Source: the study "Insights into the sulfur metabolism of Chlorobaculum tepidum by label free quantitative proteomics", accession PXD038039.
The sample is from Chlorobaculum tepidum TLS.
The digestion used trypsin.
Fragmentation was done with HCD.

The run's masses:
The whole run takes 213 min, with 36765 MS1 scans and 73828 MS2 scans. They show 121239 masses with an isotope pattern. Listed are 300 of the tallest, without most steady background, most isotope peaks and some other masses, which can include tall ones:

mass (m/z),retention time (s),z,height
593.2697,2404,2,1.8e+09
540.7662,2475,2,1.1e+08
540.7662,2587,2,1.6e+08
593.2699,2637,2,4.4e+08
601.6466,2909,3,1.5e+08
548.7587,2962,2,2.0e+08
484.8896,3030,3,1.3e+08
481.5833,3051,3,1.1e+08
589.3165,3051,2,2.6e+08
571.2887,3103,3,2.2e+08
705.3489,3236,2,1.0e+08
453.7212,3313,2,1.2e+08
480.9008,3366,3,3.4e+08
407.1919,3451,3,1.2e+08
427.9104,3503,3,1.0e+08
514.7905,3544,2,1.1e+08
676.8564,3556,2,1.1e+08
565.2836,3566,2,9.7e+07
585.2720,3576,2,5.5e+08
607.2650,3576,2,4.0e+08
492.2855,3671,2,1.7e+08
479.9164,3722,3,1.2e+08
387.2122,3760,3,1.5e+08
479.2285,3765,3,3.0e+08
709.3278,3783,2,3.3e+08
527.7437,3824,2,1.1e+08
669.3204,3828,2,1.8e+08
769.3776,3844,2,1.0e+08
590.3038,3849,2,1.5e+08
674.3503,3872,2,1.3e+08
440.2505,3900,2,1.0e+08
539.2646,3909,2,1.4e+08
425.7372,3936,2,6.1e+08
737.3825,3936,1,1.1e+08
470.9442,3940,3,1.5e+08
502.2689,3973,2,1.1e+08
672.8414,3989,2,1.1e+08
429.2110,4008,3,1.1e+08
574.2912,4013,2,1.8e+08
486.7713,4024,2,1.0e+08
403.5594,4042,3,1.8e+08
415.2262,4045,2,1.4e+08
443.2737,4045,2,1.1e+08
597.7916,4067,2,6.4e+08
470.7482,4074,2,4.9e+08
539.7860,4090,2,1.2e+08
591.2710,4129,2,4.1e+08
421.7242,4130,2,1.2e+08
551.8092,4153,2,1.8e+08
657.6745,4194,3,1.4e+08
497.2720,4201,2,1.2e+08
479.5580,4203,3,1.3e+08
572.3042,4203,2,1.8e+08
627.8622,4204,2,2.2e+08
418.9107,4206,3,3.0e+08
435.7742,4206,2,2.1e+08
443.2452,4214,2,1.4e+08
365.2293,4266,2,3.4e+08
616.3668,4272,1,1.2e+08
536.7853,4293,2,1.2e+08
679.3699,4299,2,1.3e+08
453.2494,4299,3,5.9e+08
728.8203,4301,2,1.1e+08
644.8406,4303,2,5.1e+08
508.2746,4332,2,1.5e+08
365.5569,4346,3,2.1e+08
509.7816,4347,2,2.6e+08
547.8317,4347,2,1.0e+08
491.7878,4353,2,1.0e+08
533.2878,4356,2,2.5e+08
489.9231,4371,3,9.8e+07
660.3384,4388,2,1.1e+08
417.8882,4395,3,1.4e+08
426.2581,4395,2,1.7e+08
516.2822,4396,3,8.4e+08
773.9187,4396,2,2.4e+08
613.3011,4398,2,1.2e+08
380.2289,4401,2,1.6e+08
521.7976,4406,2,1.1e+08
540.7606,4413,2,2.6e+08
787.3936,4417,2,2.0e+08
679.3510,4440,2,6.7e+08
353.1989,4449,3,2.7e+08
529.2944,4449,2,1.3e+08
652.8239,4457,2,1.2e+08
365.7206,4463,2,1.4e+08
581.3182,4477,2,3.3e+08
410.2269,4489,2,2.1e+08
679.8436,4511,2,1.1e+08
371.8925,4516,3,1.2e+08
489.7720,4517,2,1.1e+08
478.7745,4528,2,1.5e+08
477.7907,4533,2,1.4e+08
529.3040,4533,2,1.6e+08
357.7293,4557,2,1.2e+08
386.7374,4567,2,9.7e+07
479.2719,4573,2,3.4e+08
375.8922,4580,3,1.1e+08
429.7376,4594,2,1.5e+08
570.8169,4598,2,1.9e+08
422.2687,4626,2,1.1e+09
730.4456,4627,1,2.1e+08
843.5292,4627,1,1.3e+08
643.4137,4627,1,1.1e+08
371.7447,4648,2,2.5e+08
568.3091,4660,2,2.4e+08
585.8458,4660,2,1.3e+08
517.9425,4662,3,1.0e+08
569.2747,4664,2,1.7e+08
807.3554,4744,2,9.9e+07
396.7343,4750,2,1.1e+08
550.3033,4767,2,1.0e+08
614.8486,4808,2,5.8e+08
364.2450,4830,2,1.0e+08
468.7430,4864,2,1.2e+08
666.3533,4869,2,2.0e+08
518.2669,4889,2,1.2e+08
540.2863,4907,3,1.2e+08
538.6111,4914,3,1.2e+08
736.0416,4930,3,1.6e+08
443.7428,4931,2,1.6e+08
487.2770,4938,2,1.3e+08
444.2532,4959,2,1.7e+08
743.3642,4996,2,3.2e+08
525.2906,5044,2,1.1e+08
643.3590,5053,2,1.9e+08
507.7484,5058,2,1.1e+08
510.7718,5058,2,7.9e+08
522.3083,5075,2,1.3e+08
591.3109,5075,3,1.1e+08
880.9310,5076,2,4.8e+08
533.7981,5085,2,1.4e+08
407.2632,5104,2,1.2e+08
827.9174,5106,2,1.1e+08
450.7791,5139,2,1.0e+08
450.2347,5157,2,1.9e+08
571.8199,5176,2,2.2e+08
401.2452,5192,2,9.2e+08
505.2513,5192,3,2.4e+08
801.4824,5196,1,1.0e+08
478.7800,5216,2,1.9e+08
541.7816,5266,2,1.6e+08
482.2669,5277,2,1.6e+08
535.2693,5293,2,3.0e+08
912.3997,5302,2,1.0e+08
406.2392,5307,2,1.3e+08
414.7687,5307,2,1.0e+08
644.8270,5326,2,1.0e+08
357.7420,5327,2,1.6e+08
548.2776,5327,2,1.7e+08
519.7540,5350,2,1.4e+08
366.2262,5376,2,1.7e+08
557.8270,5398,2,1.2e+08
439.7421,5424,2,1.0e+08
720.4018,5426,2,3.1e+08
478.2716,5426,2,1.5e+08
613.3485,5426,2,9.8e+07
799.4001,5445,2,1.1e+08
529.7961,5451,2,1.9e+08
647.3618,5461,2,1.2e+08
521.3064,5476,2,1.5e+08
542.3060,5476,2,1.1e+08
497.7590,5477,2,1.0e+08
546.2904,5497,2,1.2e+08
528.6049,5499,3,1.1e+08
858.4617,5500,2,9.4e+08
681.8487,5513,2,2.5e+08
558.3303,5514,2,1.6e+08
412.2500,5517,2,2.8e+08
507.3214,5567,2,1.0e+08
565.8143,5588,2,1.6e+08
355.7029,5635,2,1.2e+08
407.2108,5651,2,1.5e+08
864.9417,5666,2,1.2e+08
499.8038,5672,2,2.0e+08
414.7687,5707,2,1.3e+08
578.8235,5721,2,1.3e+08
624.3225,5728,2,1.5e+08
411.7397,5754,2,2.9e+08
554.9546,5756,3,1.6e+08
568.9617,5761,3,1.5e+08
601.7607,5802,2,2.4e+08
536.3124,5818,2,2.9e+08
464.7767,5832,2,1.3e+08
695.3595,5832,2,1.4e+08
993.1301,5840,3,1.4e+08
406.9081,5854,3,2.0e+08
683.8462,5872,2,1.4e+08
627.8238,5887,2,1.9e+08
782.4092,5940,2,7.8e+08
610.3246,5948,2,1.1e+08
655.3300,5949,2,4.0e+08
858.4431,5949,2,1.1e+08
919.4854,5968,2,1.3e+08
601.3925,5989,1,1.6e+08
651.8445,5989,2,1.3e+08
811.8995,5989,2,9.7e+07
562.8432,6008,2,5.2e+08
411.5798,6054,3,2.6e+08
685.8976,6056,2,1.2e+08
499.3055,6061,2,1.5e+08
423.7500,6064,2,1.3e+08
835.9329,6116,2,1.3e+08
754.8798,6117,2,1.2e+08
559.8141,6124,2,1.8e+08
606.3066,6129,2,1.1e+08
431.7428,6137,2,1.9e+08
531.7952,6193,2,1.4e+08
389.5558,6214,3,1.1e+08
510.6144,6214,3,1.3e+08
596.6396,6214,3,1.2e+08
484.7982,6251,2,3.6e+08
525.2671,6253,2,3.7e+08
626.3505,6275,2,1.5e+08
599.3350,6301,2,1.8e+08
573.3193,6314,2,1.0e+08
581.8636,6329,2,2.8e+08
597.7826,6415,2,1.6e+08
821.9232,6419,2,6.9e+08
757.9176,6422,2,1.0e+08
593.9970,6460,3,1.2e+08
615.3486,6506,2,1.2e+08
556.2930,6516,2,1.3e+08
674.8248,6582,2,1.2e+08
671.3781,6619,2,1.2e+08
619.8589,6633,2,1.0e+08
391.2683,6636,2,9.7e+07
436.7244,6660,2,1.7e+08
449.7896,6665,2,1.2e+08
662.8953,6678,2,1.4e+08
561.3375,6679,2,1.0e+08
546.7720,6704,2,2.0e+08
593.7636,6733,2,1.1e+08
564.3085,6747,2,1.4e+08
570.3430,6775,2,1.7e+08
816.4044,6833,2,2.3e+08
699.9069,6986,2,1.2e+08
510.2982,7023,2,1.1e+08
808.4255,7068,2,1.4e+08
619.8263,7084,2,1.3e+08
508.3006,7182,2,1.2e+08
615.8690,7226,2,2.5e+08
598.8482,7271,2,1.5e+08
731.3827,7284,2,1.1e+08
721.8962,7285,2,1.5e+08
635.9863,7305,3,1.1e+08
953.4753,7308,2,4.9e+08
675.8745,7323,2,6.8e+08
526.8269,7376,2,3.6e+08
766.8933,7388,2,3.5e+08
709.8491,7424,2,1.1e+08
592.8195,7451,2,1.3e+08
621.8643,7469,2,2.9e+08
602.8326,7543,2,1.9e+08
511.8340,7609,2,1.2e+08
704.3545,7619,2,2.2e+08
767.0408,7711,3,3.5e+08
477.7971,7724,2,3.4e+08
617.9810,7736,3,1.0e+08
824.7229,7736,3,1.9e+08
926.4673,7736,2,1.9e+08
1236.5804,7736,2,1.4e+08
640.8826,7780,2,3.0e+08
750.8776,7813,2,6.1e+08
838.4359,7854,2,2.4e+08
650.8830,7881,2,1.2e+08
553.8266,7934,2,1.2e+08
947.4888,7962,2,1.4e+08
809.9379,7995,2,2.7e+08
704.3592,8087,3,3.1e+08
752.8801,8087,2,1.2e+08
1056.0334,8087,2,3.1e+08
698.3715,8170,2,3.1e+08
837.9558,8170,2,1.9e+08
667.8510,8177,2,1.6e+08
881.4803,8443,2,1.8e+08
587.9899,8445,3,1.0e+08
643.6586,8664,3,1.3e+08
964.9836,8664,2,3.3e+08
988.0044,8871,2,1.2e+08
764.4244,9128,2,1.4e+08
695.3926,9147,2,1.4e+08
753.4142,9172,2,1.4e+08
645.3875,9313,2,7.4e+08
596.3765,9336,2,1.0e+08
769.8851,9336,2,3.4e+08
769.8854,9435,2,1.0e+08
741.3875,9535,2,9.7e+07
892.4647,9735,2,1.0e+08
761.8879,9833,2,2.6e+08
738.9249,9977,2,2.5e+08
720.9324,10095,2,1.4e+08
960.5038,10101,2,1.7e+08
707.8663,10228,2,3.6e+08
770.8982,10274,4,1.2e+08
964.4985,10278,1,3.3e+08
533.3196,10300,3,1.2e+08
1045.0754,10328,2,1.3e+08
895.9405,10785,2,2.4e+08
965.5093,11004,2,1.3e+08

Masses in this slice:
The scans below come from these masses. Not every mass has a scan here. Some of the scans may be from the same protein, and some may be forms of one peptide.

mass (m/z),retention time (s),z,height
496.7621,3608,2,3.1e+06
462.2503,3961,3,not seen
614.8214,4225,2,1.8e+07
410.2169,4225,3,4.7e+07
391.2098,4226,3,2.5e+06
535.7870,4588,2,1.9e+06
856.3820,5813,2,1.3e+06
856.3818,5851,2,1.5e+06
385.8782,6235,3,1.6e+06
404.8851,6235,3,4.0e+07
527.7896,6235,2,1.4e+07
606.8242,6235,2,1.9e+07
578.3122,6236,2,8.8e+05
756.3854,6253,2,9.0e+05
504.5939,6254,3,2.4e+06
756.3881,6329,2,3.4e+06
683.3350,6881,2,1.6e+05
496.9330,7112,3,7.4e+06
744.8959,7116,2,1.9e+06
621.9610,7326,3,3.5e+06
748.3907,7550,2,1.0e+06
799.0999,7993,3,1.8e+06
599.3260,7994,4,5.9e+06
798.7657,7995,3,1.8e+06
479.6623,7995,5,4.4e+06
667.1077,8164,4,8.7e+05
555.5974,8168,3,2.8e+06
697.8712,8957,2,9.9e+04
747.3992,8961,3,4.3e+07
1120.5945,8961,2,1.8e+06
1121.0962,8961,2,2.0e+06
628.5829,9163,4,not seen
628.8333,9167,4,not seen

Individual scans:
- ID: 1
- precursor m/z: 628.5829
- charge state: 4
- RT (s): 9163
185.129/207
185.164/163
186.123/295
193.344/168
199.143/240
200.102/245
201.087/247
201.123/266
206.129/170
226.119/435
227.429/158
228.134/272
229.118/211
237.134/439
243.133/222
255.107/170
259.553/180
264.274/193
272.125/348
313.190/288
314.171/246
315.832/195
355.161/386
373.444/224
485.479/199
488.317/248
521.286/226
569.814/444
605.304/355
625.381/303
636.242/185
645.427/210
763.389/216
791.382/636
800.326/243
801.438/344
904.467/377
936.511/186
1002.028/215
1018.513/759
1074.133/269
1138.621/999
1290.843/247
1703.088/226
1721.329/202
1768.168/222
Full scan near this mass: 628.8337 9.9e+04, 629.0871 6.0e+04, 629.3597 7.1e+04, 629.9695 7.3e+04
Assigned peaks:
m/z 488.317: y4
m/z 625.381: y5
m/z 313.190: y5^2+
m/z 521.286: y9^2+
m/z 1138.621: y10
m/z 569.814: y10^2+
m/z 605.304: b5
m/z 791.382: b6
m/z 904.467: b7
m/z 1018.513: b8
m/z 255.107: b2-NH3
m/z 763.389: a6
m/z 228.134: internal-VGA
Proposed sequence: DRVAYWLNVGAQPTDTVHSLIR
Conf.: 90%
Competing matches: -

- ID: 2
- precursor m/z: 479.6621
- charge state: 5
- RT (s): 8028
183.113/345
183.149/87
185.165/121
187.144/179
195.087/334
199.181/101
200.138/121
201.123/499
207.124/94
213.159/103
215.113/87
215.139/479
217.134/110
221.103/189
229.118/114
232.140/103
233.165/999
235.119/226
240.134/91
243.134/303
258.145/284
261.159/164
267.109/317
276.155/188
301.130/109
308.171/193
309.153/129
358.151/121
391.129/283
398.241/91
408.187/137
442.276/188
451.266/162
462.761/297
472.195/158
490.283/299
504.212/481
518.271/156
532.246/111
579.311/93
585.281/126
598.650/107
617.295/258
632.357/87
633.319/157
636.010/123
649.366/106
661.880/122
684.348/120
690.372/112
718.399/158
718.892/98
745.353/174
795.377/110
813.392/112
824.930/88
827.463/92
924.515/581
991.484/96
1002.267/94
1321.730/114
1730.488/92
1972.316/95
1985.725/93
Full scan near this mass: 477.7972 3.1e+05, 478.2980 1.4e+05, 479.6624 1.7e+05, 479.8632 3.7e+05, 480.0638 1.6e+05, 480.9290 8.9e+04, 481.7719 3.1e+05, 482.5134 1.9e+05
Assigned peaks:
m/z 276.155: y2
m/z 490.283: y4
m/z 827.463: y7
m/z 924.515: y8
m/z 462.761: y8^2+
m/z 718.399: y13^2+
m/z 579.311: y15^3+
m/z 636.010: y17^3+
m/z 261.159: b2
m/z 258.145: y2-H2O
m/z 233.165: a2
m/z 308.171: internal-LGH
m/z 358.151: internal-GHY
m/z 398.241: internal-PTAK
m/z 472.195: internal-GHYN
m/z 649.366: internal-PHTVTI
Proposed sequence: FLEVLGHYNPTAKPHTVTIEK
Conf.: 90%
Competing matches: -

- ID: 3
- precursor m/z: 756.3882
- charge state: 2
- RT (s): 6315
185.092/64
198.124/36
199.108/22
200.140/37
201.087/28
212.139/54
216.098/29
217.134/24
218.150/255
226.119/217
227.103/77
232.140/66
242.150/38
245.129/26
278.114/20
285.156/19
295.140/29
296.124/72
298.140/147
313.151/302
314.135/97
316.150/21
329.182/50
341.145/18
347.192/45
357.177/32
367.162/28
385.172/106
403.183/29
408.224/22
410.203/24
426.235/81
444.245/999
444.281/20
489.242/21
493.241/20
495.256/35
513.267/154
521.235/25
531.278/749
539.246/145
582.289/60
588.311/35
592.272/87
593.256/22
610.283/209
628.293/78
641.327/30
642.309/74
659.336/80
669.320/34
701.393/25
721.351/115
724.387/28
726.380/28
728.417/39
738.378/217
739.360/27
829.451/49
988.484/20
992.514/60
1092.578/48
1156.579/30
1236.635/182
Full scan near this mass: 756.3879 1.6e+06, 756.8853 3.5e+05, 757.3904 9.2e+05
Assigned peaks:
m/z 232.140: y2
m/z 489.242: y5
m/z 588.311: y6
m/z 701.393: y7
m/z 829.451: y8
m/z 992.514: y9
m/z 1236.635: y11
m/z 212.139: b2-CH4SO
m/z 724.387: precursor-CH4SO^2+
Proposed sequence: KM[+15.9949]PFYQIVAADGR
Conf.: 90%
Competing matches: -

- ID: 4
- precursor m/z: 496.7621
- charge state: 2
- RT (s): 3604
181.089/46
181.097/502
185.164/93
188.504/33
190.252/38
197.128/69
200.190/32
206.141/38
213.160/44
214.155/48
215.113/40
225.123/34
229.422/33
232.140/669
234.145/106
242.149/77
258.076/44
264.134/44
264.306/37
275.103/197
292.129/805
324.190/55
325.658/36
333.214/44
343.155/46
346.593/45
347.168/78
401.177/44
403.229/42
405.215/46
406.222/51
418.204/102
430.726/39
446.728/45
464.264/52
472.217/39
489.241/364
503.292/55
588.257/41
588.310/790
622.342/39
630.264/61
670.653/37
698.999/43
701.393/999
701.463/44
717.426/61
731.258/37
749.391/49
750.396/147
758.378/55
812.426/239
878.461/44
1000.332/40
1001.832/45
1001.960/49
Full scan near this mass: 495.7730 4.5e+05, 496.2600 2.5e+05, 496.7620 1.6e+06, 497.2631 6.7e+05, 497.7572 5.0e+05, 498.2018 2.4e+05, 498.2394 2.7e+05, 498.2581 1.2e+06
Relative to scan 3, this peptide measures about 519.25 Da lighter. Shared peaks include scan 3's y2, y5, y6 and y7.
Assigned peaks:
m/z 232.140: y2
m/z 347.168: y3
m/z 418.204: y4
m/z 489.241: y5
m/z 588.310: y6
m/z 701.393: y7
m/z 292.129: b2
m/z 405.215: b3
m/z 215.113: y2-NH3
m/z 401.177: y4-NH3
m/z 472.217: y5-NH3
m/z 812.426: y8-NH3
m/z 406.222: y8-H2O^2+
m/z 275.103: b2-NH3
m/z 264.134: a2
m/z 185.164: internal-IV-CO
m/z 213.160: internal-IV
m/z 214.155: internal-QI-CO
m/z 242.149: internal-QI
Proposed sequence: YQIVAADGR
Conf.: 99%
Competing matches: -

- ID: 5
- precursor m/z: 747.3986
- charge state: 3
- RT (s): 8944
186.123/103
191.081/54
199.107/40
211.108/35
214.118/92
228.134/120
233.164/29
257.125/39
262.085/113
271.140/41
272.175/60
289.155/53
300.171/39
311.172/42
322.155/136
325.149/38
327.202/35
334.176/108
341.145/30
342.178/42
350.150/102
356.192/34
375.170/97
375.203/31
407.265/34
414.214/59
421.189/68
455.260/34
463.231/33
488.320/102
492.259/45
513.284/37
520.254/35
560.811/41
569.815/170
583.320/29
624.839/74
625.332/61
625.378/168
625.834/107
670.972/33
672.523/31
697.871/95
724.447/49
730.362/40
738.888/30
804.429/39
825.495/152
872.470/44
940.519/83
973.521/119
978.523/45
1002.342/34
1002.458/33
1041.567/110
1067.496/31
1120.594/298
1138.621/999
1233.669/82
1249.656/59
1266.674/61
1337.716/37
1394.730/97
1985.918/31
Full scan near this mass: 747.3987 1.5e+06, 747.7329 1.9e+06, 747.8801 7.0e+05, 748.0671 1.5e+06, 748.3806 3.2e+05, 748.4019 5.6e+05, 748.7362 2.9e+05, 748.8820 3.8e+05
Relative to scan 1, the neutral mass is about 271.13 Da lighter. The peaks in common include that scan's y4, y5, y10 and y10^2+. Shifted by that mass: scan 1's b5 to 334.176 (b3 here), b6 to 520.254 (b4 here).
Assigned peaks:
m/z 488.320: y4
m/z 625.378: y5
m/z 724.447: y6
m/z 825.495: y7
m/z 940.519: y8
m/z 1041.567: y9
m/z 1138.621: y10
m/z 569.815: y10^2+
m/z 1266.674: y11
m/z 1337.716: y12
m/z 1394.730: y13
m/z 697.871: y13^2+
m/z 804.429: y15^2+
m/z 334.176: b3
m/z 520.254: b4
m/z 560.811: y10-H2O^2+
m/z 1249.656: y11-NH3
m/z 624.839: y11-H2O^2+
m/z 625.332: y11-NH3^2+
m/z 738.888: y14-NH3^2+
m/z 730.362: b6-NH3
m/z 492.259: a4
m/z 1120.594: precursor^2+
m/z 186.123: internal-NV-CO
m/z 199.107: internal-PT
m/z 214.118: internal-NV
m/z 228.134: internal-LN
m/z 257.125: internal-GAQ
m/z 271.140: internal-NVG
m/z 272.175: internal-WL-CO
m/z 300.171: internal-WL
m/z 322.155: internal-YW-CO
m/z 327.202: internal-LNV
m/z 342.178: internal-NVGA
m/z 350.150: internal-YW
m/z 356.192: internal-VGAQ
m/z 414.214: internal-WLN
m/z 421.189: internal-AYW
m/z 463.231: internal-YWL
m/z 513.284: internal-WLNV
Proposed sequence: VAYWLNVGAQPTDTVHSLIR
Conf.: 99%
Competing matches: -

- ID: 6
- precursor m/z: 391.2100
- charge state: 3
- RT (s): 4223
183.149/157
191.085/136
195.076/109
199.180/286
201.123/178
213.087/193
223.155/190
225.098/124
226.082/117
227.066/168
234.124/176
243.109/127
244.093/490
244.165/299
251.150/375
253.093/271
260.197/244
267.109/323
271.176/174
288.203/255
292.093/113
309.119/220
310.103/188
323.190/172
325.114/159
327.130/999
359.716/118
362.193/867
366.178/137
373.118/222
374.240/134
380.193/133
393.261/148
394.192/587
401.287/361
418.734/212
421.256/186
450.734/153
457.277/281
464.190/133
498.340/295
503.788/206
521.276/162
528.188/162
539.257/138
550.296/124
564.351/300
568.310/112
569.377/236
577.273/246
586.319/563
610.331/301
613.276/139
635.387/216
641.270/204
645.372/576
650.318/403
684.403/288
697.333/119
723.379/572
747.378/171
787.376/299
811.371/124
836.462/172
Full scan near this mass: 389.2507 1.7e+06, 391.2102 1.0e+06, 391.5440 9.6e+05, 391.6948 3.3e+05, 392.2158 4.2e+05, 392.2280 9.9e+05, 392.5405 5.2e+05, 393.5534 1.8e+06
Assigned peaks:
m/z 260.197: y2
m/z 374.240: y3
m/z 521.276: y4
m/z 650.318: y5
m/z 787.376: y6
m/z 394.192: y6^2+
m/z 450.734: y7^2+
m/z 457.277: y4-CH4SO
m/z 586.319: y5-CH4SO
m/z 723.379: y6-CH4SO
m/z 362.193: y6-CH4SO^2+
m/z 836.462: y7-CH4SO
m/z 418.734: y7-CH4SO^2+
m/z 244.165: a3
Proposed sequence: TGLLHEM[+15.9949]NLK
Conf.: 90%
Competing matches: -

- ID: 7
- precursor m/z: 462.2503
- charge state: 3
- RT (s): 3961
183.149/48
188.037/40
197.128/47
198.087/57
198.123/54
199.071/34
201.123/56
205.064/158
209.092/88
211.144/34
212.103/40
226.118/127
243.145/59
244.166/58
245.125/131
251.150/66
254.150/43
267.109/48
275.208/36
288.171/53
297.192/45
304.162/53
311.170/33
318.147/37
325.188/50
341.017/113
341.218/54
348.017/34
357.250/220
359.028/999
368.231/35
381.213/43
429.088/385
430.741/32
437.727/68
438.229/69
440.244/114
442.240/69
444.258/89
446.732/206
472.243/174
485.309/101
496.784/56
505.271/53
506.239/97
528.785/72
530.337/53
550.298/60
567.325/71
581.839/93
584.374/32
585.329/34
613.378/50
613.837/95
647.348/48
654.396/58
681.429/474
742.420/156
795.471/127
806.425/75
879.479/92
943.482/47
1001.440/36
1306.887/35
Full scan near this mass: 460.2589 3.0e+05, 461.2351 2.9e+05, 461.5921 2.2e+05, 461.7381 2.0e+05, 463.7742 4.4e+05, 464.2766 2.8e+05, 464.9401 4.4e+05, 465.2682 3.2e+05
Assigned peaks:
m/z 530.337: y4
m/z 806.425: y6
m/z 943.482: y7
m/z 472.243: y7^2+
m/z 528.785: y8^2+
m/z 585.329: y9^2+
m/z 613.837: y10^2+
m/z 613.378: y5-CH4SO
m/z 742.420: y6-CH4SO
m/z 879.479: y7-CH4SO
m/z 440.244: y7-CH4SO^2+
m/z 496.784: y8-CH4SO^2+
m/z 581.839: y10-CH4SO^2+
m/z 198.087: b3-H2O
m/z 311.170: b4-H2O
Proposed sequence: GTGLLHEM[+15.9949]NLKR
Conf.: 90%
Competing matches: -

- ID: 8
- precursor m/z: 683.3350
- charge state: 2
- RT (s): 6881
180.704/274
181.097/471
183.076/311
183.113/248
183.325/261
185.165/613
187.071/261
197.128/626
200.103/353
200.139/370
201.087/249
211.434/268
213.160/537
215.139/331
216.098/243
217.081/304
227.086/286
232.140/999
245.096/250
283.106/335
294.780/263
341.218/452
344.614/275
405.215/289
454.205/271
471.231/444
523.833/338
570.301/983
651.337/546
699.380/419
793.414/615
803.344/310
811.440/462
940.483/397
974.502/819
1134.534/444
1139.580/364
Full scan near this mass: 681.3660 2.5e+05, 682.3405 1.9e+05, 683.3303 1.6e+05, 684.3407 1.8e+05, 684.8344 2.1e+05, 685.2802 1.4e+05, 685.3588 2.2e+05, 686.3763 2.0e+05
Assigned peaks:
m/z 232.140: y2
m/z 471.231: y5
m/z 570.301: y6
m/z 811.440: y8
m/z 974.502: y9
m/z 245.096: b2
m/z 1134.534: b10
m/z 454.205: y5-NH3
m/z 181.097: b2-CH4SO
m/z 227.086: b2-H2O
m/z 651.337: precursor-CH4SO^2+
m/z 341.218: internal-QIV
m/z 405.215: internal-YQI
Proposed sequence: M[+15.9949]PFYQIVAAD[-18.0106]GR
Conf.: 85%
Competing matches: -

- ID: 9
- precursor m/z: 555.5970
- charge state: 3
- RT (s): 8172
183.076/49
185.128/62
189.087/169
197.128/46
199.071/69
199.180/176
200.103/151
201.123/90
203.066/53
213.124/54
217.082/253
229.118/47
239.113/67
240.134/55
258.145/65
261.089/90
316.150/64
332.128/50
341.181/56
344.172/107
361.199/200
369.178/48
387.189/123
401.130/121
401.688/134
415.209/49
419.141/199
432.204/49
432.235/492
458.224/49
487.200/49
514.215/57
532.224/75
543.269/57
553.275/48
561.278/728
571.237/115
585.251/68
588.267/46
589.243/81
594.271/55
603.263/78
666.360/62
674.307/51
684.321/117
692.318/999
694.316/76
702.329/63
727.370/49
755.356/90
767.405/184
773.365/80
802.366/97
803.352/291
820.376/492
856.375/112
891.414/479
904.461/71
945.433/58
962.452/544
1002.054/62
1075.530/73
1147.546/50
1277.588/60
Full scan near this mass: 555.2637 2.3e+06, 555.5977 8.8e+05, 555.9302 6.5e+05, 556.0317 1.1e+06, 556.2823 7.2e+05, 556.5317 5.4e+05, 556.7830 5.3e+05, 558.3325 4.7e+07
Assigned peaks:
m/z 361.199: y2
m/z 432.235: y3
m/z 561.278: y4
m/z 692.318: y5
m/z 820.376: y6
m/z 891.414: y7
m/z 962.452: y8
m/z 1075.530: y9
m/z 1277.588: y11
m/z 258.145: b3
m/z 387.189: b4
m/z 589.243: b6
m/z 702.329: b7
m/z 773.365: b8
m/z 344.172: y2-NH3
m/z 415.209: y3-NH3
m/z 543.269: y4-H2O
m/z 674.307: y5-H2O
m/z 802.366: y6-H2O
m/z 803.352: y6-NH3
m/z 401.688: y6-H2O^2+
m/z 945.433: y8-NH3
m/z 240.134: b3-H2O
m/z 369.178: b4-H2O
m/z 571.237: b6-H2O
m/z 684.321: b7-H2O
m/z 755.356: b8-H2O
m/z 185.128: internal-IA
m/z 189.087: internal-SE-CO
m/z 199.071: internal-SE-H2O
m/z 200.103: internal-AQ
m/z 201.123: internal-LS
m/z 203.066: internal-SD
m/z 217.082: internal-SE
m/z 229.118: internal-DI
m/z 261.089: internal-ME
m/z 316.150: internal-SDI
m/z 332.128: internal-MEA
m/z 419.141: internal-SESD
Proposed sequence: GLSESDIAAQMEAWR as its M+1 isotope
Conf.: 99%
Competing matches: -

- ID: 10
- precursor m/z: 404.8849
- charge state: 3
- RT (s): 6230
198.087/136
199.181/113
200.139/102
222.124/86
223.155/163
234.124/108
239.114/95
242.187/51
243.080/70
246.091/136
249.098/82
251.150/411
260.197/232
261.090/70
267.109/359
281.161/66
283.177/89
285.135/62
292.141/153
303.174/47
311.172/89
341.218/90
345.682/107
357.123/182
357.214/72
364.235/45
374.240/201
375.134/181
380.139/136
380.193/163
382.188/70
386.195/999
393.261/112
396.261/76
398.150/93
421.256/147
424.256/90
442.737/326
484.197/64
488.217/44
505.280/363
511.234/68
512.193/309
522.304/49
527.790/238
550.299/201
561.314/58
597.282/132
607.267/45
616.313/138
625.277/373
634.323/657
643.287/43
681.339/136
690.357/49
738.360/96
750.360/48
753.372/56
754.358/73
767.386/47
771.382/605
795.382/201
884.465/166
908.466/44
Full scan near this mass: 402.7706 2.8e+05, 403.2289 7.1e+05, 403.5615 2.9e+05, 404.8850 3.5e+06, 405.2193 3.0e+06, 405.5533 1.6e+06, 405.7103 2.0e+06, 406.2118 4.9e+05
Relative to scan 7, this peptide measures about 172.10 Da lighter. Shifted by that mass, divided by the ion's charge: scan 7's y6 to 634.323 (y5 here), y7 to 771.382 (y6 here), y7^2+ to 386.195 (y6^2+ here), y8^2+ to 442.737 (y7^2+ here), y10^2+ to 527.790 (y9^2+ here).
Assigned peaks:
m/z 260.197: y2
m/z 374.240: y3
m/z 505.280: y4
m/z 634.323: y5
m/z 771.382: y6
m/z 386.195: y6^2+
m/z 884.465: y7
m/z 442.737: y7^2+
m/z 527.790: y9^2+
m/z 242.187: y2-H2O
m/z 357.214: y3-NH3
m/z 616.313: y5-H2O
m/z 753.372: y6-H2O
m/z 754.358: y6-NH3
m/z 198.087: b3-H2O
m/z 311.172: b4-H2O
m/z 424.256: b5-H2O
m/z 561.314: b6-H2O
m/z 281.161: b6-H2O^2+
m/z 690.357: b7-H2O
m/z 345.682: b7-H2O^2+
m/z 223.155: internal-LH-CO
m/z 239.114: internal-HE-CO
m/z 243.080: internal-EM-H2O
m/z 246.091: internal-MN
m/z 249.098: internal-HE-H2O
m/z 251.150: internal-LH
m/z 261.090: internal-EM
m/z 267.109: internal-HE
m/z 357.123: internal-EMN-H2O
m/z 364.235: internal-LLH
m/z 375.134: internal-EMN
m/z 380.139: internal-HEM-H2O
m/z 380.193: internal-LHE
m/z 398.150: internal-HEM
m/z 421.256: internal-GLLH
m/z 488.217: internal-EMNL
m/z 511.234: internal-LHEM
m/z 512.193: internal-HEMN
Proposed sequence: GTGLLHEMNLK
Conf.: 99%
Competing matches: -

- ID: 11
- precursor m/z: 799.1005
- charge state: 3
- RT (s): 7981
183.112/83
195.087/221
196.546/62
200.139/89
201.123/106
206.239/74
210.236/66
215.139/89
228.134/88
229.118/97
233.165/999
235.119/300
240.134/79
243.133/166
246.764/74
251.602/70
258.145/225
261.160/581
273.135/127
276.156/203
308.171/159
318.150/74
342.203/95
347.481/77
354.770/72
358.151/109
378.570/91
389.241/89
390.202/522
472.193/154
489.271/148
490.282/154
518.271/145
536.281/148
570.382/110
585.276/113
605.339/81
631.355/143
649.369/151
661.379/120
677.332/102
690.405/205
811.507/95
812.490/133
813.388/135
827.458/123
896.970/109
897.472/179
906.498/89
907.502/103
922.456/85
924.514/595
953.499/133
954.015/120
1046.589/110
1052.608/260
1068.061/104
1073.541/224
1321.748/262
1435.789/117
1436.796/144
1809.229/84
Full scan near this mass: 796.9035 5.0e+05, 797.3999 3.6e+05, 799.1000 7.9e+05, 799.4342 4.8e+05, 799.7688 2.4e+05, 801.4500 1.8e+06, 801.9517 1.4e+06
Assigned peaks:
m/z 276.156: y2
m/z 389.241: y3
m/z 490.282: y4
m/z 690.405: y6
m/z 827.458: y7
m/z 924.514: y8
m/z 1052.608: y9
m/z 1321.748: y12
m/z 661.379: y12^2+
m/z 1435.789: y13
m/z 896.970: y16^2+
m/z 261.160: b2
m/z 390.202: b3
m/z 489.271: b4
m/z 1073.541: b9
m/z 258.145: y2-H2O
m/z 906.498: y8-H2O
m/z 233.165: a2
m/z 183.112: internal-TV-H2O
m/z 195.087: internal-GH
m/z 200.139: internal-AK
m/z 201.123: internal-TV
m/z 215.139: internal-TI
m/z 229.118: internal-EV
m/z 235.119: internal-PH
m/z 243.133: internal-LE
m/z 308.171: internal-LGH
m/z 342.203: internal-LEV
m/z 358.151: internal-GHY
m/z 472.193: internal-GHYN
m/z 536.281: internal-PHTVT
m/z 649.369: internal-PHTVTI
m/z 897.472: y16^2+ isotope
m/z 907.502: y8-H2O isotope
m/z 1436.796: y13 isotope
Proposed sequence: FLEVLGHYNPTAKPHTVTIEK as its M+1 isotope
Conf.: 99%
Competing matches: -

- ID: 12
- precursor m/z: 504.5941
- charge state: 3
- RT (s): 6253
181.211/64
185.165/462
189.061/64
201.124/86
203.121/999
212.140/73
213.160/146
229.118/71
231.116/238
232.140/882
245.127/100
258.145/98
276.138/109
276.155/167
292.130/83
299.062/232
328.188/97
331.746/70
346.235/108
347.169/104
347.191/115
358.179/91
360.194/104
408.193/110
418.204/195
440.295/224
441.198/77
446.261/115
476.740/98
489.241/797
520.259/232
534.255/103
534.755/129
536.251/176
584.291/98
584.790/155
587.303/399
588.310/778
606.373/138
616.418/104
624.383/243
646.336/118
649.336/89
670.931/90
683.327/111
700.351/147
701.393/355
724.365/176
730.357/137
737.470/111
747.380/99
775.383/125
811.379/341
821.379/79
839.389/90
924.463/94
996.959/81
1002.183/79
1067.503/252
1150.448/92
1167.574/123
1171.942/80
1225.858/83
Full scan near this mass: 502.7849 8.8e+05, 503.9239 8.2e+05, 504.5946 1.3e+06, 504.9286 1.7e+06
Same neutral mass as scan 3, in a different charge state. Recurring here: that scan's y2, y5, y6 and y7.
Assigned peaks:
m/z 232.140: y2
m/z 347.169: y3
m/z 418.204: y4
m/z 489.241: y5
m/z 245.127: y5^2+
m/z 588.310: y6
m/z 701.393: y7
m/z 276.138: b2
m/z 520.259: b4
m/z 683.327: b5
m/z 811.379: b6
m/z 924.463: b7
m/z 212.140: b2-CH4SO
m/z 747.380: b6-CH4SO
m/z 408.193: internal-PFY
m/z 536.251: internal-PFYQ
m/z 649.336: internal-PFYQI
Proposed sequence: KM[+15.9949]PFYQIVAADGR
Conf.: 99%
Competing matches: -
Apparently also in the isolation window: MVIVDIDHPDVEK, charge 3, m/z 503.93; its peaks: b2 231.116, y2 276.155, y5 587.303, y6 724.365, y7 839.389, y9 1067.503

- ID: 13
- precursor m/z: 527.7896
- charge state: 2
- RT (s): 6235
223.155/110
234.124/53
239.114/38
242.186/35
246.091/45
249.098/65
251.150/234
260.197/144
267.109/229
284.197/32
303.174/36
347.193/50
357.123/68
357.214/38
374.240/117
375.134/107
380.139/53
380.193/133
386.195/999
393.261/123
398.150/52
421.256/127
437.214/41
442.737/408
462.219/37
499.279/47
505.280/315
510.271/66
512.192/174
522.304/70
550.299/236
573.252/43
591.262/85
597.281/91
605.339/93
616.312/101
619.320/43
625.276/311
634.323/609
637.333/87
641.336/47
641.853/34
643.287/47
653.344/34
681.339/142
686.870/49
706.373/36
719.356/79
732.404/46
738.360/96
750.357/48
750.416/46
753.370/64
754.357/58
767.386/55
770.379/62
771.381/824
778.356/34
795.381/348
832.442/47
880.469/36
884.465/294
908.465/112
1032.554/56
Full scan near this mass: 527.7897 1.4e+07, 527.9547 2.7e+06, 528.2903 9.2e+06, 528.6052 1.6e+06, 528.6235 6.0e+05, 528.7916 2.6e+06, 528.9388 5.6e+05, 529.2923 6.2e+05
Against scan 10, the neutral mass is about 158.07 Da lighter. The two peak together, so the shorter may have broken off the longer in the ion source. Recurring here: scan 10's y2, y3, y4, y5, y6, y6^2+, y7 and y7^2+.
Assigned peaks:
m/z 260.197: y2
m/z 374.240: y3
m/z 505.280: y4
m/z 634.323: y5
m/z 771.381: y6
m/z 386.195: y6^2+
m/z 884.465: y7
m/z 442.737: y7^2+
m/z 499.279: y8^2+
m/z 284.197: b3
m/z 421.256: b4
m/z 550.299: b5
m/z 681.339: b6
m/z 795.381: b7
m/z 908.465: b8
m/z 242.186: y2-H2O
m/z 357.214: y3-NH3
m/z 616.312: y5-H2O
m/z 753.370: y6-H2O
m/z 754.357: y6-NH3
m/z 778.356: b7-NH3
m/z 393.261: a4
m/z 522.304: a5
m/z 653.344: a6
m/z 767.386: a7
m/z 880.469: a8
m/z 223.155: internal-LH-CO
m/z 239.114: internal-HE-CO
m/z 246.091: internal-MN
m/z 249.098: internal-HE-H2O
m/z 251.150: internal-LH
m/z 267.109: internal-HE
m/z 357.123: internal-EMN-H2O
m/z 375.134: internal-EMN
m/z 380.139: internal-HEM-H2O
m/z 380.193: internal-LHE
m/z 398.150: internal-HEM
m/z 512.192: internal-HEMN
Proposed sequence: GLLHEMNLK
Conf.: 99%
Competing matches: -

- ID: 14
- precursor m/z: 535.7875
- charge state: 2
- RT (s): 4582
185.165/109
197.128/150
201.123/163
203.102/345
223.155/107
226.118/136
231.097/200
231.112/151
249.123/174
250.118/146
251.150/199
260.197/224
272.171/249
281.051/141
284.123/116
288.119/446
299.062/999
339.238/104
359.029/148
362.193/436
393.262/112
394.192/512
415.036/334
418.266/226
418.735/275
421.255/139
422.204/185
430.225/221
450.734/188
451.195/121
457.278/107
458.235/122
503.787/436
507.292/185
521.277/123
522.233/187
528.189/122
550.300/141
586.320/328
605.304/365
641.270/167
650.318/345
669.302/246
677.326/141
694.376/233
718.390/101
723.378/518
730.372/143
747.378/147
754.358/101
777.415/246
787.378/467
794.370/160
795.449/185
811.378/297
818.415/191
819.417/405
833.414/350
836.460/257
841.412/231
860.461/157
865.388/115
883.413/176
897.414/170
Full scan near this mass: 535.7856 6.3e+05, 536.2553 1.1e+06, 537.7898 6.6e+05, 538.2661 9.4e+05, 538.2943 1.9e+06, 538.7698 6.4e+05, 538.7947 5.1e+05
Compared with scan 13, this peptide measures about 16.00 Da heavier. The peaks in common include that scan's b4, b5 and y2. Moved by the same mass, divided by the ion's charge: scan 13's b7 to 811.378, y4 to 521.277, y5 to 650.318, y6 to 787.378, y6^2+ to 394.192.
Assigned peaks:
m/z 260.197: y2
m/z 521.277: y4
m/z 650.318: y5
m/z 787.378: y6
m/z 394.192: y6^2+
m/z 450.734: y7^2+
m/z 421.255: b4
m/z 550.300: b5
m/z 811.378: b7
m/z 457.278: y4-CH4SO
m/z 586.320: y5-CH4SO
m/z 723.378: y6-CH4SO
m/z 362.193: y6-CH4SO^2+
m/z 836.460: y7-CH4SO
m/z 418.735: y7-CH4SO^2+
m/z 747.378: b7-CH4SO
m/z 860.461: b8-CH4SO
m/z 393.262: a4
m/z 503.787: precursor-CH4SO^2+
Proposed sequence: GLLHEM[+15.9949]NLK
Conf.: 99%
Competing matches: -

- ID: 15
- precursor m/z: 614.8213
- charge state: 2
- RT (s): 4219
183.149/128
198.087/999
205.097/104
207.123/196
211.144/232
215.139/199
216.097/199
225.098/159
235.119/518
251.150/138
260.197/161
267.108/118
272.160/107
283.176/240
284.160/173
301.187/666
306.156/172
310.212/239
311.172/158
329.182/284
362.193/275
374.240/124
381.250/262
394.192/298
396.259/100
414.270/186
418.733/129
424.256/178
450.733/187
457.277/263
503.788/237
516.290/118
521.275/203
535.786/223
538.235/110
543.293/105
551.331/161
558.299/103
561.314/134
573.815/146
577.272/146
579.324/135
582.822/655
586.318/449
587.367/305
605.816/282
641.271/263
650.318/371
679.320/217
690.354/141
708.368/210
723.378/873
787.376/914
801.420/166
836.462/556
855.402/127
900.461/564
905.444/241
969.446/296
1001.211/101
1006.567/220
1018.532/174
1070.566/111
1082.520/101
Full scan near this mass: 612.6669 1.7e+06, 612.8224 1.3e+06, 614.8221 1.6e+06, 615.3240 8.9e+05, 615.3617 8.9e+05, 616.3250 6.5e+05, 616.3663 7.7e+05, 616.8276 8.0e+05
Compared with scan 10, the neutral mass is about 16.00 Da heavier. Shared peaks include that scan's y2 and y3. Moved by the same mass, divided by the ion's charge: scan 10's y4 to 521.275, y5 to 650.318, y6 to 787.376, y6^2+ to 394.192, y7 to 900.461.
Assigned peaks:
m/z 260.197: y2
m/z 374.240: y3
m/z 521.275: y4
m/z 650.318: y5
m/z 787.376: y6
m/z 394.192: y6^2+
m/z 900.461: y7
m/z 450.733: y7^2+
m/z 1070.566: y9
m/z 535.786: y9^2+
m/z 216.097: b3
m/z 329.182: b4
m/z 579.324: b6
m/z 708.368: b7
m/z 855.402: b8
m/z 969.446: b9
m/z 1082.520: b10
m/z 457.277: y4-CH4SO
m/z 586.318: y5-CH4SO
m/z 723.378: y6-CH4SO
m/z 362.193: y6-CH4SO^2+
m/z 836.462: y7-CH4SO
m/z 418.733: y7-CH4SO^2+
m/z 1006.567: y9-CH4SO
m/z 503.788: y9-CH4SO^2+
m/z 198.087: b3-H2O
m/z 311.172: b4-H2O
m/z 424.256: b5-H2O
m/z 561.314: b6-H2O
m/z 690.354: b7-H2O
m/z 905.444: b9-CH4SO
m/z 1018.532: b10-CH4SO
m/z 301.187: a4
m/z 551.331: a6
m/z 582.822: precursor-CH4SO^2+
m/z 605.816: precursor-H2O^2+
m/z 251.150: internal-LH
m/z 267.108: internal-HE
m/z 272.160: internal-TGL
Proposed sequence: GTGLLHEM[+15.9949]NLK
Conf.: 99%
Competing matches: -

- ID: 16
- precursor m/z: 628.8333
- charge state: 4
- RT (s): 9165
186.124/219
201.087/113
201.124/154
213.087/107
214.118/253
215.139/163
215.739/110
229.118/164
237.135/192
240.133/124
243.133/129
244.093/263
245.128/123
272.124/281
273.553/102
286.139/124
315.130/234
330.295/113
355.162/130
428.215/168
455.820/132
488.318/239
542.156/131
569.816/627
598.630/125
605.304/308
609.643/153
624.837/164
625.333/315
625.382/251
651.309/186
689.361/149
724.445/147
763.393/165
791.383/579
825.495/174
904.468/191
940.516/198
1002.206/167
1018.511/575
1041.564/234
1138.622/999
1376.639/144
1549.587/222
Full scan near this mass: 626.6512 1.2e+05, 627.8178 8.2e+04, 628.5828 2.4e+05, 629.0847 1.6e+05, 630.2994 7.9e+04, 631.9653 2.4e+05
Assigned peaks:
m/z 488.318: y4
m/z 625.382: y5
m/z 724.445: y6
m/z 825.495: y7
m/z 940.516: y8
m/z 1041.564: y9
m/z 1138.622: y10
m/z 569.816: y10^2+
m/z 605.304: b5
m/z 791.383: b6
m/z 904.468: b7
m/z 1018.511: b8
m/z 624.837: y11-H2O^2+
m/z 625.333: y11-NH3^2+
m/z 689.361: y13-NH3^2+
m/z 763.393: a6
m/z 186.124: internal-NV-CO
m/z 201.124: internal-TV
m/z 214.118: internal-NV
m/z 237.135: internal-VH
m/z 651.309: internal-PTDTVH
Proposed sequence: DRVAYWLNVGAQPTDTVHSLIR as its M+1 isotope
Conf.: 99%
Competing matches: -

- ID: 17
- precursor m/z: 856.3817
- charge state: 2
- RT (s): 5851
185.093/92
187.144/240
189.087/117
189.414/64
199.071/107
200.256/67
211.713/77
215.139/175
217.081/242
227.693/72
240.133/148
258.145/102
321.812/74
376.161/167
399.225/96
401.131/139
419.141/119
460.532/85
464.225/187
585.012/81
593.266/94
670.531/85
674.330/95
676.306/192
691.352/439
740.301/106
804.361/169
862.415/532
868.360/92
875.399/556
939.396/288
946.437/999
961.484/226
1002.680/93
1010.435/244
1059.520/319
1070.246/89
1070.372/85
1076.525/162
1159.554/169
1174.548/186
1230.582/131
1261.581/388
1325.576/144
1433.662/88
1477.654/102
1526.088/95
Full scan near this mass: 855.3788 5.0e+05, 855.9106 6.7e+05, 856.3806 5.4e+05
Assigned peaks:
m/z 464.225: y3
m/z 593.266: y4
m/z 740.301: y5
m/z 868.360: y6
m/z 939.396: y7
m/z 1010.435: y8
m/z 1325.576: y11
m/z 258.145: b3
m/z 376.161: y2-NH3
m/z 676.306: y5-CH4SO
m/z 804.361: y6-CH4SO
m/z 875.399: y7-CH4SO
m/z 946.437: y8-CH4SO
m/z 1059.520: y9-CH4SO
m/z 1174.548: y10-CH4SO
m/z 1261.581: y11-CH4SO
m/z 1477.654: y13-CH4SO
m/z 240.133: b3-H2O
Proposed sequence: GLSESDIAAQM[+15.9949]EAW[+31.9898]R
Conf.: 85%
Competing matches: -

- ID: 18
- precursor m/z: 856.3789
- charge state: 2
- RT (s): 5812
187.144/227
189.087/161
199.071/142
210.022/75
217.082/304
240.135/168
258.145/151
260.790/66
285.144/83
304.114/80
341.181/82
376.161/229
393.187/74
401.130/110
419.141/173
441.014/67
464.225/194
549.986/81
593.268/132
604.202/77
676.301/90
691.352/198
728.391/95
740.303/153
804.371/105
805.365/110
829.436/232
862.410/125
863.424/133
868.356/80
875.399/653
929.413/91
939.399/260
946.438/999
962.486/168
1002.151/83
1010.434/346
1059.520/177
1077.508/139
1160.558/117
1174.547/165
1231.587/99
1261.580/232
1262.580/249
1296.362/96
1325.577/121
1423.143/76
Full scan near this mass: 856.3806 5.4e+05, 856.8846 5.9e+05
The same precursor as scan 17. Recurring here: that scan's b3, y3, y4, y5, y6, y7, y8 and y11.
Assigned peaks:
m/z 393.187: y2
m/z 464.225: y3
m/z 593.268: y4
m/z 740.303: y5
m/z 868.356: y6
m/z 939.399: y7
m/z 1010.434: y8
m/z 1325.577: y11
m/z 258.145: b3
m/z 376.161: y2-NH3
m/z 676.301: y5-CH4SO
m/z 875.399: y7-CH4SO
m/z 946.438: y8-CH4SO
m/z 1059.520: y9-CH4SO
m/z 1174.547: y10-CH4SO
m/z 1261.580: y11-CH4SO
m/z 240.135: b3-H2O
m/z 304.114: internal-SES
m/z 419.141: internal-SESD
m/z 1262.580: y11-CH4SO isotope
Proposed sequence: GLSESDIAAQM[+15.9949]EAW[+31.9898]R
Conf.: 90%
Competing matches: -

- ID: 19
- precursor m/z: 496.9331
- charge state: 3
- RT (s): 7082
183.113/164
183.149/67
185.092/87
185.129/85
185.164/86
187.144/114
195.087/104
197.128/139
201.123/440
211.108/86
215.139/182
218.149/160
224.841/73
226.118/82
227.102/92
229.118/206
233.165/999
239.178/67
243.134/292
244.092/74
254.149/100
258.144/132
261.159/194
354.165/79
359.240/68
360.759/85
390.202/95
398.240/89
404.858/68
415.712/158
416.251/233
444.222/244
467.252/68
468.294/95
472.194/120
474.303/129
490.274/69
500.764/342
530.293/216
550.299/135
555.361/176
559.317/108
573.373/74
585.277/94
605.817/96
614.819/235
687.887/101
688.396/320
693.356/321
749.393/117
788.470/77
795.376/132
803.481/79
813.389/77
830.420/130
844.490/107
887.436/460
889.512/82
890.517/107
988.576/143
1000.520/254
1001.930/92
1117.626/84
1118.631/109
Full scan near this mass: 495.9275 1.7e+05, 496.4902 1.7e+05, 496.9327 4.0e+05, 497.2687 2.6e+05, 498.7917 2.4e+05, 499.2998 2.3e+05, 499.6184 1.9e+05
Assigned peaks:
m/z 218.149: y2
m/z 416.251: y4
m/z 530.293: y5
m/z 693.356: y6
m/z 830.420: y7
m/z 415.712: y7^2+
m/z 887.436: y8
m/z 444.222: y8^2+
m/z 1000.520: y9
m/z 500.764: y9^2+
m/z 550.299: y10^2+
m/z 614.819: y11^2+
m/z 261.159: b2
m/z 390.202: b3
m/z 201.123: y2-NH3
m/z 398.240: y4-H2O
m/z 813.389: y7-NH3
m/z 605.817: y11-H2O^2+
m/z 233.165: a2
m/z 195.087: internal-GH
m/z 211.108: internal-EV-H2O
m/z 215.139: internal-LE-CO
m/z 229.118: internal-EV
m/z 243.134: internal-LE
m/z 472.194: internal-GHYN
Proposed sequence: FLEVLGHYNPTAK
Conf.: 99%
Competing matches: -

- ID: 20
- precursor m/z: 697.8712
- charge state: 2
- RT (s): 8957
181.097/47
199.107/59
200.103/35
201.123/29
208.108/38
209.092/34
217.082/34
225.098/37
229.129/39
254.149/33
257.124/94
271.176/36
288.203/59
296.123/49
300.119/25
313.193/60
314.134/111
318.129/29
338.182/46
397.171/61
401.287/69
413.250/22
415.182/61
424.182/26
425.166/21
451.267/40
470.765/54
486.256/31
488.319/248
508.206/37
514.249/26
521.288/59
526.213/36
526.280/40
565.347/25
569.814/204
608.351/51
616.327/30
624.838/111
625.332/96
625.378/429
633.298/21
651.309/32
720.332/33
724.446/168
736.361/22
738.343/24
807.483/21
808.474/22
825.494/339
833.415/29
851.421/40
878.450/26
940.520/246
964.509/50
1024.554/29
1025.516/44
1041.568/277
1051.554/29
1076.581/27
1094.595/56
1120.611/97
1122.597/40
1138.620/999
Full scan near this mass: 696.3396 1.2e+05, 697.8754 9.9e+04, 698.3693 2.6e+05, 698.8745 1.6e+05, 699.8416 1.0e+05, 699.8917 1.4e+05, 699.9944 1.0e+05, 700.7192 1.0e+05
Compared with scan 5, the neutral mass is about 845.45 Da lighter. The peaks in common include scan 5's y4, y5, y6, y7, y8, y9, y10 and y10^2+.
Assigned peaks:
m/z 288.203: y2
m/z 401.287: y3
m/z 488.319: y4
m/z 625.378: y5
m/z 724.446: y6
m/z 825.494: y7
m/z 413.250: y7^2+
m/z 940.520: y8
m/z 470.765: y8^2+
m/z 1041.568: y9
m/z 521.288: y9^2+
m/z 1138.620: y10
m/z 569.814: y10^2+
m/z 257.124: b3
m/z 271.176: y2-NH3
m/z 608.351: y5-NH3
m/z 807.483: y7-H2O
m/z 808.474: y7-NH3
m/z 1120.611: y10-H2O
m/z 624.838: y11-H2O^2+
m/z 625.332: y11-NH3^2+
m/z 229.129: a3
m/z 181.097: internal-PT-H2O
m/z 199.107: internal-PT
m/z 200.103: internal-AQ
m/z 201.123: internal-TV
m/z 217.082: internal-TD
m/z 225.098: internal-HS
m/z 296.123: internal-PTD-H2O
m/z 300.119: internal-TDT-H2O
m/z 314.134: internal-PTD
m/z 318.129: internal-TDT
m/z 338.182: internal-TVH
m/z 415.182: internal-PTDT
m/z 451.267: internal-HSLI
m/z 514.249: internal-PTDTV
m/z 651.309: internal-PTDTVH
Proposed sequence: GAQPTDTVHSLIR
Conf.: 99%
Competing matches: -

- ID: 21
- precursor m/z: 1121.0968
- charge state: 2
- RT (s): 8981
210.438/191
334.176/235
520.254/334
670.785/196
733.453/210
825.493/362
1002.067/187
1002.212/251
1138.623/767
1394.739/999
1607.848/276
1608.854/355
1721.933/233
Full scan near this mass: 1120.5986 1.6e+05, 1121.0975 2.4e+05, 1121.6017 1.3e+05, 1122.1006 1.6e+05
Assigned peaks:
m/z 825.493: y7
m/z 1138.623: y10
m/z 1394.739: y13
m/z 1607.848: y15
m/z 334.176: b3
m/z 520.254: b4
m/z 1608.854: y15 isotope
Proposed sequence: VAYWLNVGAQPTDTVHSLIR as its M+1 isotope
Conf.: 90%
Competing matches: -

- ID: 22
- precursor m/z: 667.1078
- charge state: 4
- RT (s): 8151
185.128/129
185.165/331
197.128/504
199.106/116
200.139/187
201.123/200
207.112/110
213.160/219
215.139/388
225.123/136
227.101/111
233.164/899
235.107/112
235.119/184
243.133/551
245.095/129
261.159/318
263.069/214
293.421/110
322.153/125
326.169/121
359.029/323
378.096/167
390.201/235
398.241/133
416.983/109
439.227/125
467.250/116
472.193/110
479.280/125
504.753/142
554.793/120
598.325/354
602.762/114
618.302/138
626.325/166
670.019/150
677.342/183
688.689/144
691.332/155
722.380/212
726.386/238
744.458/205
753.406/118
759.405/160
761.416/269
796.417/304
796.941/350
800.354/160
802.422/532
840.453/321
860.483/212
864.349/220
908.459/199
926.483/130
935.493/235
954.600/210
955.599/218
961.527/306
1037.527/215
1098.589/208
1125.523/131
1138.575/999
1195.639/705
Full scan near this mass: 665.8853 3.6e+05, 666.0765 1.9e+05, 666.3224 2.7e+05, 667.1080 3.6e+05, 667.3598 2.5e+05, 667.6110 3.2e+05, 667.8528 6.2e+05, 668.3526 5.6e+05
Relative to scan 2, this peptide measures about 271.13 Da heavier. Shared peaks include scan 2's b2. Shifted by that mass, divided by the ion's charge: scan 2's y4 to 761.416 (y6 here), y7 to 1098.589 (y9 here), y8 to 1195.639 (y10 here), y8^2+ to 598.325 (y10^2+ here), y17^3+ to 726.386 (y19^3+ here).
Assigned peaks:
m/z 761.416: y6
m/z 860.483: y7
m/z 961.527: y8
m/z 1098.589: y9
m/z 1195.639: y10
m/z 598.325: y10^2+
m/z 796.941: y14^2+
m/z 935.493: y16^2+
m/z 688.689: y18^3+
m/z 726.386: y19^3+
m/z 759.405: y20^3+
m/z 802.422: y21^3+
m/z 261.159: b2
m/z 390.201: b3
m/z 926.483: y16-H2O^2+
m/z 233.164: a2
m/z 398.241: internal-PTAK
m/z 439.227: internal-HTVT
m/z 472.193: internal-GHYN
Proposed sequence: FLEVLGHYNPTAKPHTVTIEKDR
Conf.: 99%
Competing matches: -

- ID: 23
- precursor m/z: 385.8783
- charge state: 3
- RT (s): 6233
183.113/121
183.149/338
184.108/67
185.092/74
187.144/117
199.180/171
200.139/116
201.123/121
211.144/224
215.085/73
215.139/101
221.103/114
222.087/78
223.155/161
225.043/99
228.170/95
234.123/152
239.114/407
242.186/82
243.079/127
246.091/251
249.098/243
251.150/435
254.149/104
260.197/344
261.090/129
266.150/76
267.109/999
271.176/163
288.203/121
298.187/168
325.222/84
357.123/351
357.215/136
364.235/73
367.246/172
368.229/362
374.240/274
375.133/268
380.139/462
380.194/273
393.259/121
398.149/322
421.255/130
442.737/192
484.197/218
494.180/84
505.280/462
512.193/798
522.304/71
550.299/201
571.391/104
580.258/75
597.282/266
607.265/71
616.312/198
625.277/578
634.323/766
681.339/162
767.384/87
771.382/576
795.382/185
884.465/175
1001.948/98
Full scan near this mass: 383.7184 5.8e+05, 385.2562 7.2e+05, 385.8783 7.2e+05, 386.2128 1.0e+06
Relative to scan 6, the neutral mass is about 16.00 Da lighter. The peaks in common include scan 6's y2 and y3. Moved by the same mass, divided by the ion's charge: scan 6's y4 to 505.280, y5 to 634.323, y6 to 771.382, y7^2+ to 442.737.
Assigned peaks:
m/z 260.197: y2
m/z 374.240: y3
m/z 505.280: y4
m/z 634.323: y5
m/z 771.382: y6
m/z 884.465: y7
m/z 442.737: y7^2+
m/z 522.304: b5
m/z 242.186: y2-H2O
m/z 357.215: y3-NH3
m/z 616.312: y5-H2O
m/z 254.149: b3-H2O
m/z 357.123: internal-EMN-H2O
m/z 364.235: internal-LLH
m/z 375.133: internal-EMN
m/z 380.139: internal-HEM-H2O
m/z 380.194: internal-LHE
m/z 398.149: internal-HEM
m/z 421.255: internal-GLLH
m/z 512.193: internal-HEMN
Proposed sequence: TGLLHEMNLK
Conf.: 99%
Competing matches: -

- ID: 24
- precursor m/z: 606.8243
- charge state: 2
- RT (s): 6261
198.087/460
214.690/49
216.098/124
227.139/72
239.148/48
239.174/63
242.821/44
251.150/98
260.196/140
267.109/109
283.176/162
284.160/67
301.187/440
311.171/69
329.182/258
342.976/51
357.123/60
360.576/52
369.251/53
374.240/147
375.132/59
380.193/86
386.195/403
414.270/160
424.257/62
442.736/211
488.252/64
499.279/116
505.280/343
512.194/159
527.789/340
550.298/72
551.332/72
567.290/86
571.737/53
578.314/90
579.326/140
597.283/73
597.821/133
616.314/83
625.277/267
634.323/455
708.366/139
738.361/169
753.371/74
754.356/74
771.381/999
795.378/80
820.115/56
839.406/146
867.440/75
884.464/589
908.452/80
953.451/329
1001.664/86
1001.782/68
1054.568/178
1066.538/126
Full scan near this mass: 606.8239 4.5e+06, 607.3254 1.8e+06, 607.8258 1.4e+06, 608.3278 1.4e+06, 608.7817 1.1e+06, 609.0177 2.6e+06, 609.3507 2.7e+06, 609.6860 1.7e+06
Same neutral mass as scan 10, at another charge. Shared peaks include that scan's y3, y4, y5, y6, y6^2+, y7, y7^2+ and y9^2+.
Assigned peaks:
m/z 260.196: y2
m/z 374.240: y3
m/z 505.280: y4
m/z 634.323: y5
m/z 771.381: y6
m/z 386.195: y6^2+
m/z 884.464: y7
m/z 442.736: y7^2+
m/z 499.279: y8^2+
m/z 1054.568: y9
m/z 527.789: y9^2+
m/z 578.314: y10^2+
m/z 216.098: b3
m/z 329.182: b4
m/z 579.326: b6
m/z 708.366: b7
m/z 839.406: b8
m/z 953.451: b9
m/z 1066.538: b10
m/z 488.252: y4-NH3
m/z 616.314: y5-H2O
m/z 753.371: y6-H2O
m/z 754.356: y6-NH3
m/z 867.440: y7-NH3
m/z 198.087: b3-H2O
m/z 311.171: b4-H2O
m/z 424.257: b5-H2O
m/z 301.187: a4
m/z 551.332: a6
m/z 597.821: precursor-H2O^2+
m/z 251.150: internal-LH
m/z 267.109: internal-HE
m/z 357.123: internal-EMN-H2O
m/z 375.132: internal-EMN
m/z 380.193: internal-LHE
m/z 512.194: internal-HEMN
Proposed sequence: GTGLLHEMNLK
Conf.: 99%
Competing matches: -

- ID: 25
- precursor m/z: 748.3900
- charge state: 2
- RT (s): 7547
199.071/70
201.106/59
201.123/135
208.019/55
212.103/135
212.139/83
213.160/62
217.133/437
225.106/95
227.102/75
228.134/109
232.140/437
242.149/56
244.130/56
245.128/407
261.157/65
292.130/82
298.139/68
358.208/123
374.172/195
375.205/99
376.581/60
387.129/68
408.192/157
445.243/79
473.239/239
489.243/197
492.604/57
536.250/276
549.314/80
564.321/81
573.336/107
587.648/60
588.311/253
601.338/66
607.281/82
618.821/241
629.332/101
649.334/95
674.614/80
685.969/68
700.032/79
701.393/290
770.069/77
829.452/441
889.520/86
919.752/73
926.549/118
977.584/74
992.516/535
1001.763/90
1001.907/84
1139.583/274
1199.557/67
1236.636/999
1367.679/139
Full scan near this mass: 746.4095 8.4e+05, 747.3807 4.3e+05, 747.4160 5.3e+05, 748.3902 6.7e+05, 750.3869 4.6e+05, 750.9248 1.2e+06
Against scan 12, the neutral mass is about 16.00 Da lighter. Recurring here: that scan's y2, y5, y6 and y7.
Assigned peaks:
m/z 232.140: y2
m/z 489.243: y5
m/z 588.311: y6
m/z 701.393: y7
m/z 829.452: y8
m/z 992.516: y9
m/z 1139.583: y10
m/z 1236.636: y11
m/z 618.821: y11^2+
m/z 1367.679: y12
m/z 213.160: internal-IV
m/z 217.133: internal-PF-CO
m/z 242.149: internal-QI
m/z 245.128: internal-PF
m/z 292.130: internal-YQ
m/z 408.192: internal-PFY
m/z 536.250: internal-PFYQ
m/z 649.334: internal-PFYQI
Proposed sequence: KMPFYQIVAADGR
Conf.: 99%
Competing matches: -

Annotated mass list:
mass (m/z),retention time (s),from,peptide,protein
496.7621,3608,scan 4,YQIVAADGR,rpsP
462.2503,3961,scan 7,GTGLLHEM[+15.9949]NLKR,rpsP
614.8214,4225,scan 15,GTGLLHEM[+15.9949]NLK,rpsP
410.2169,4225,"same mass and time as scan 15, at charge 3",GTGLLHEM[+15.9949]NLK,rpsP
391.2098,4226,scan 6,TGLLHEM[+15.9949]NLK,rpsP
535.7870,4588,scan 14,GLLHEM[+15.9949]NLK,rpsP
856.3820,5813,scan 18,GLSESDIAAQM[+15.9949]EAW[+31.9898]R,rpsP
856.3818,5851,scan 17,GLSESDIAAQM[+15.9949]EAW[+31.9898]R,rpsP
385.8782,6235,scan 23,TGLLHEMNLK,rpsP
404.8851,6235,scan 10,GTGLLHEMNLK,rpsP
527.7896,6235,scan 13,GLLHEMNLK,rpsP
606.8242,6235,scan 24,GTGLLHEMNLK,rpsP
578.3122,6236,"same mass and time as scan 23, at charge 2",TGLLHEMNLK,rpsP
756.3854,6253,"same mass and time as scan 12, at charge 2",KM[+15.9949]PFYQIVAADGR,rpsP
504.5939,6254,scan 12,KM[+15.9949]PFYQIVAADGR,rpsP
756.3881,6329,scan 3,KM[+15.9949]PFYQIVAADGR,rpsP
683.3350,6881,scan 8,M[+15.9949]PFYQIVAAD[-18.0106]GR,rpsP
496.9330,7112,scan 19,FLEVLGHYNPTAK,rpsP
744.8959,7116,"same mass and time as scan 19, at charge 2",FLEVLGHYNPTAK,rpsP
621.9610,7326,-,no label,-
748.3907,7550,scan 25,KMPFYQIVAADGR,rpsP
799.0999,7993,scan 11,FLEVLGHYNPTAKPHTVTIEK as its M+1 isotope,rpsP
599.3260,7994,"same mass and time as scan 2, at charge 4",FLEVLGHYNPTAKPHTVTIEK,rpsP
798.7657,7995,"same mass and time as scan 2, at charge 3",FLEVLGHYNPTAKPHTVTIEK,rpsP
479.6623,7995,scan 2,FLEVLGHYNPTAKPHTVTIEK,rpsP
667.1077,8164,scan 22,FLEVLGHYNPTAKPHTVTIEKDR,rpsP
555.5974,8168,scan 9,GLSESDIAAQMEAWR as its M+1 isotope,rpsP
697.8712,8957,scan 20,GAQPTDTVHSLIR,rpsP
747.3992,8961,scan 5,VAYWLNVGAQPTDTVHSLIR,rpsP
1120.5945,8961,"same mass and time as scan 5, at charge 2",VAYWLNVGAQPTDTVHSLIR,rpsP
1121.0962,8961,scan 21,VAYWLNVGAQPTDTVHSLIR as its M+1 isotope,rpsP
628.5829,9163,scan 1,DRVAYWLNVGAQPTDTVHSLIR,rpsP
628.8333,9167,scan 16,DRVAYWLNVGAQPTDTVHSLIR as its M+1 isotope,rpsP

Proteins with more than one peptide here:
- Scans 1, 2, 3, 4, 5, 6, 7, 8, 9, 10, 11, 12, 13, 14, 15, 16, 17, 18, 19, 20, 21, 22, 23, 24 and 25: 14 peptides of Small ribosomal subunit protein bS16 (rpsP, Q8KD88). These scans cover residues 13-25, 32-86 and 88-102 of its 134 residues.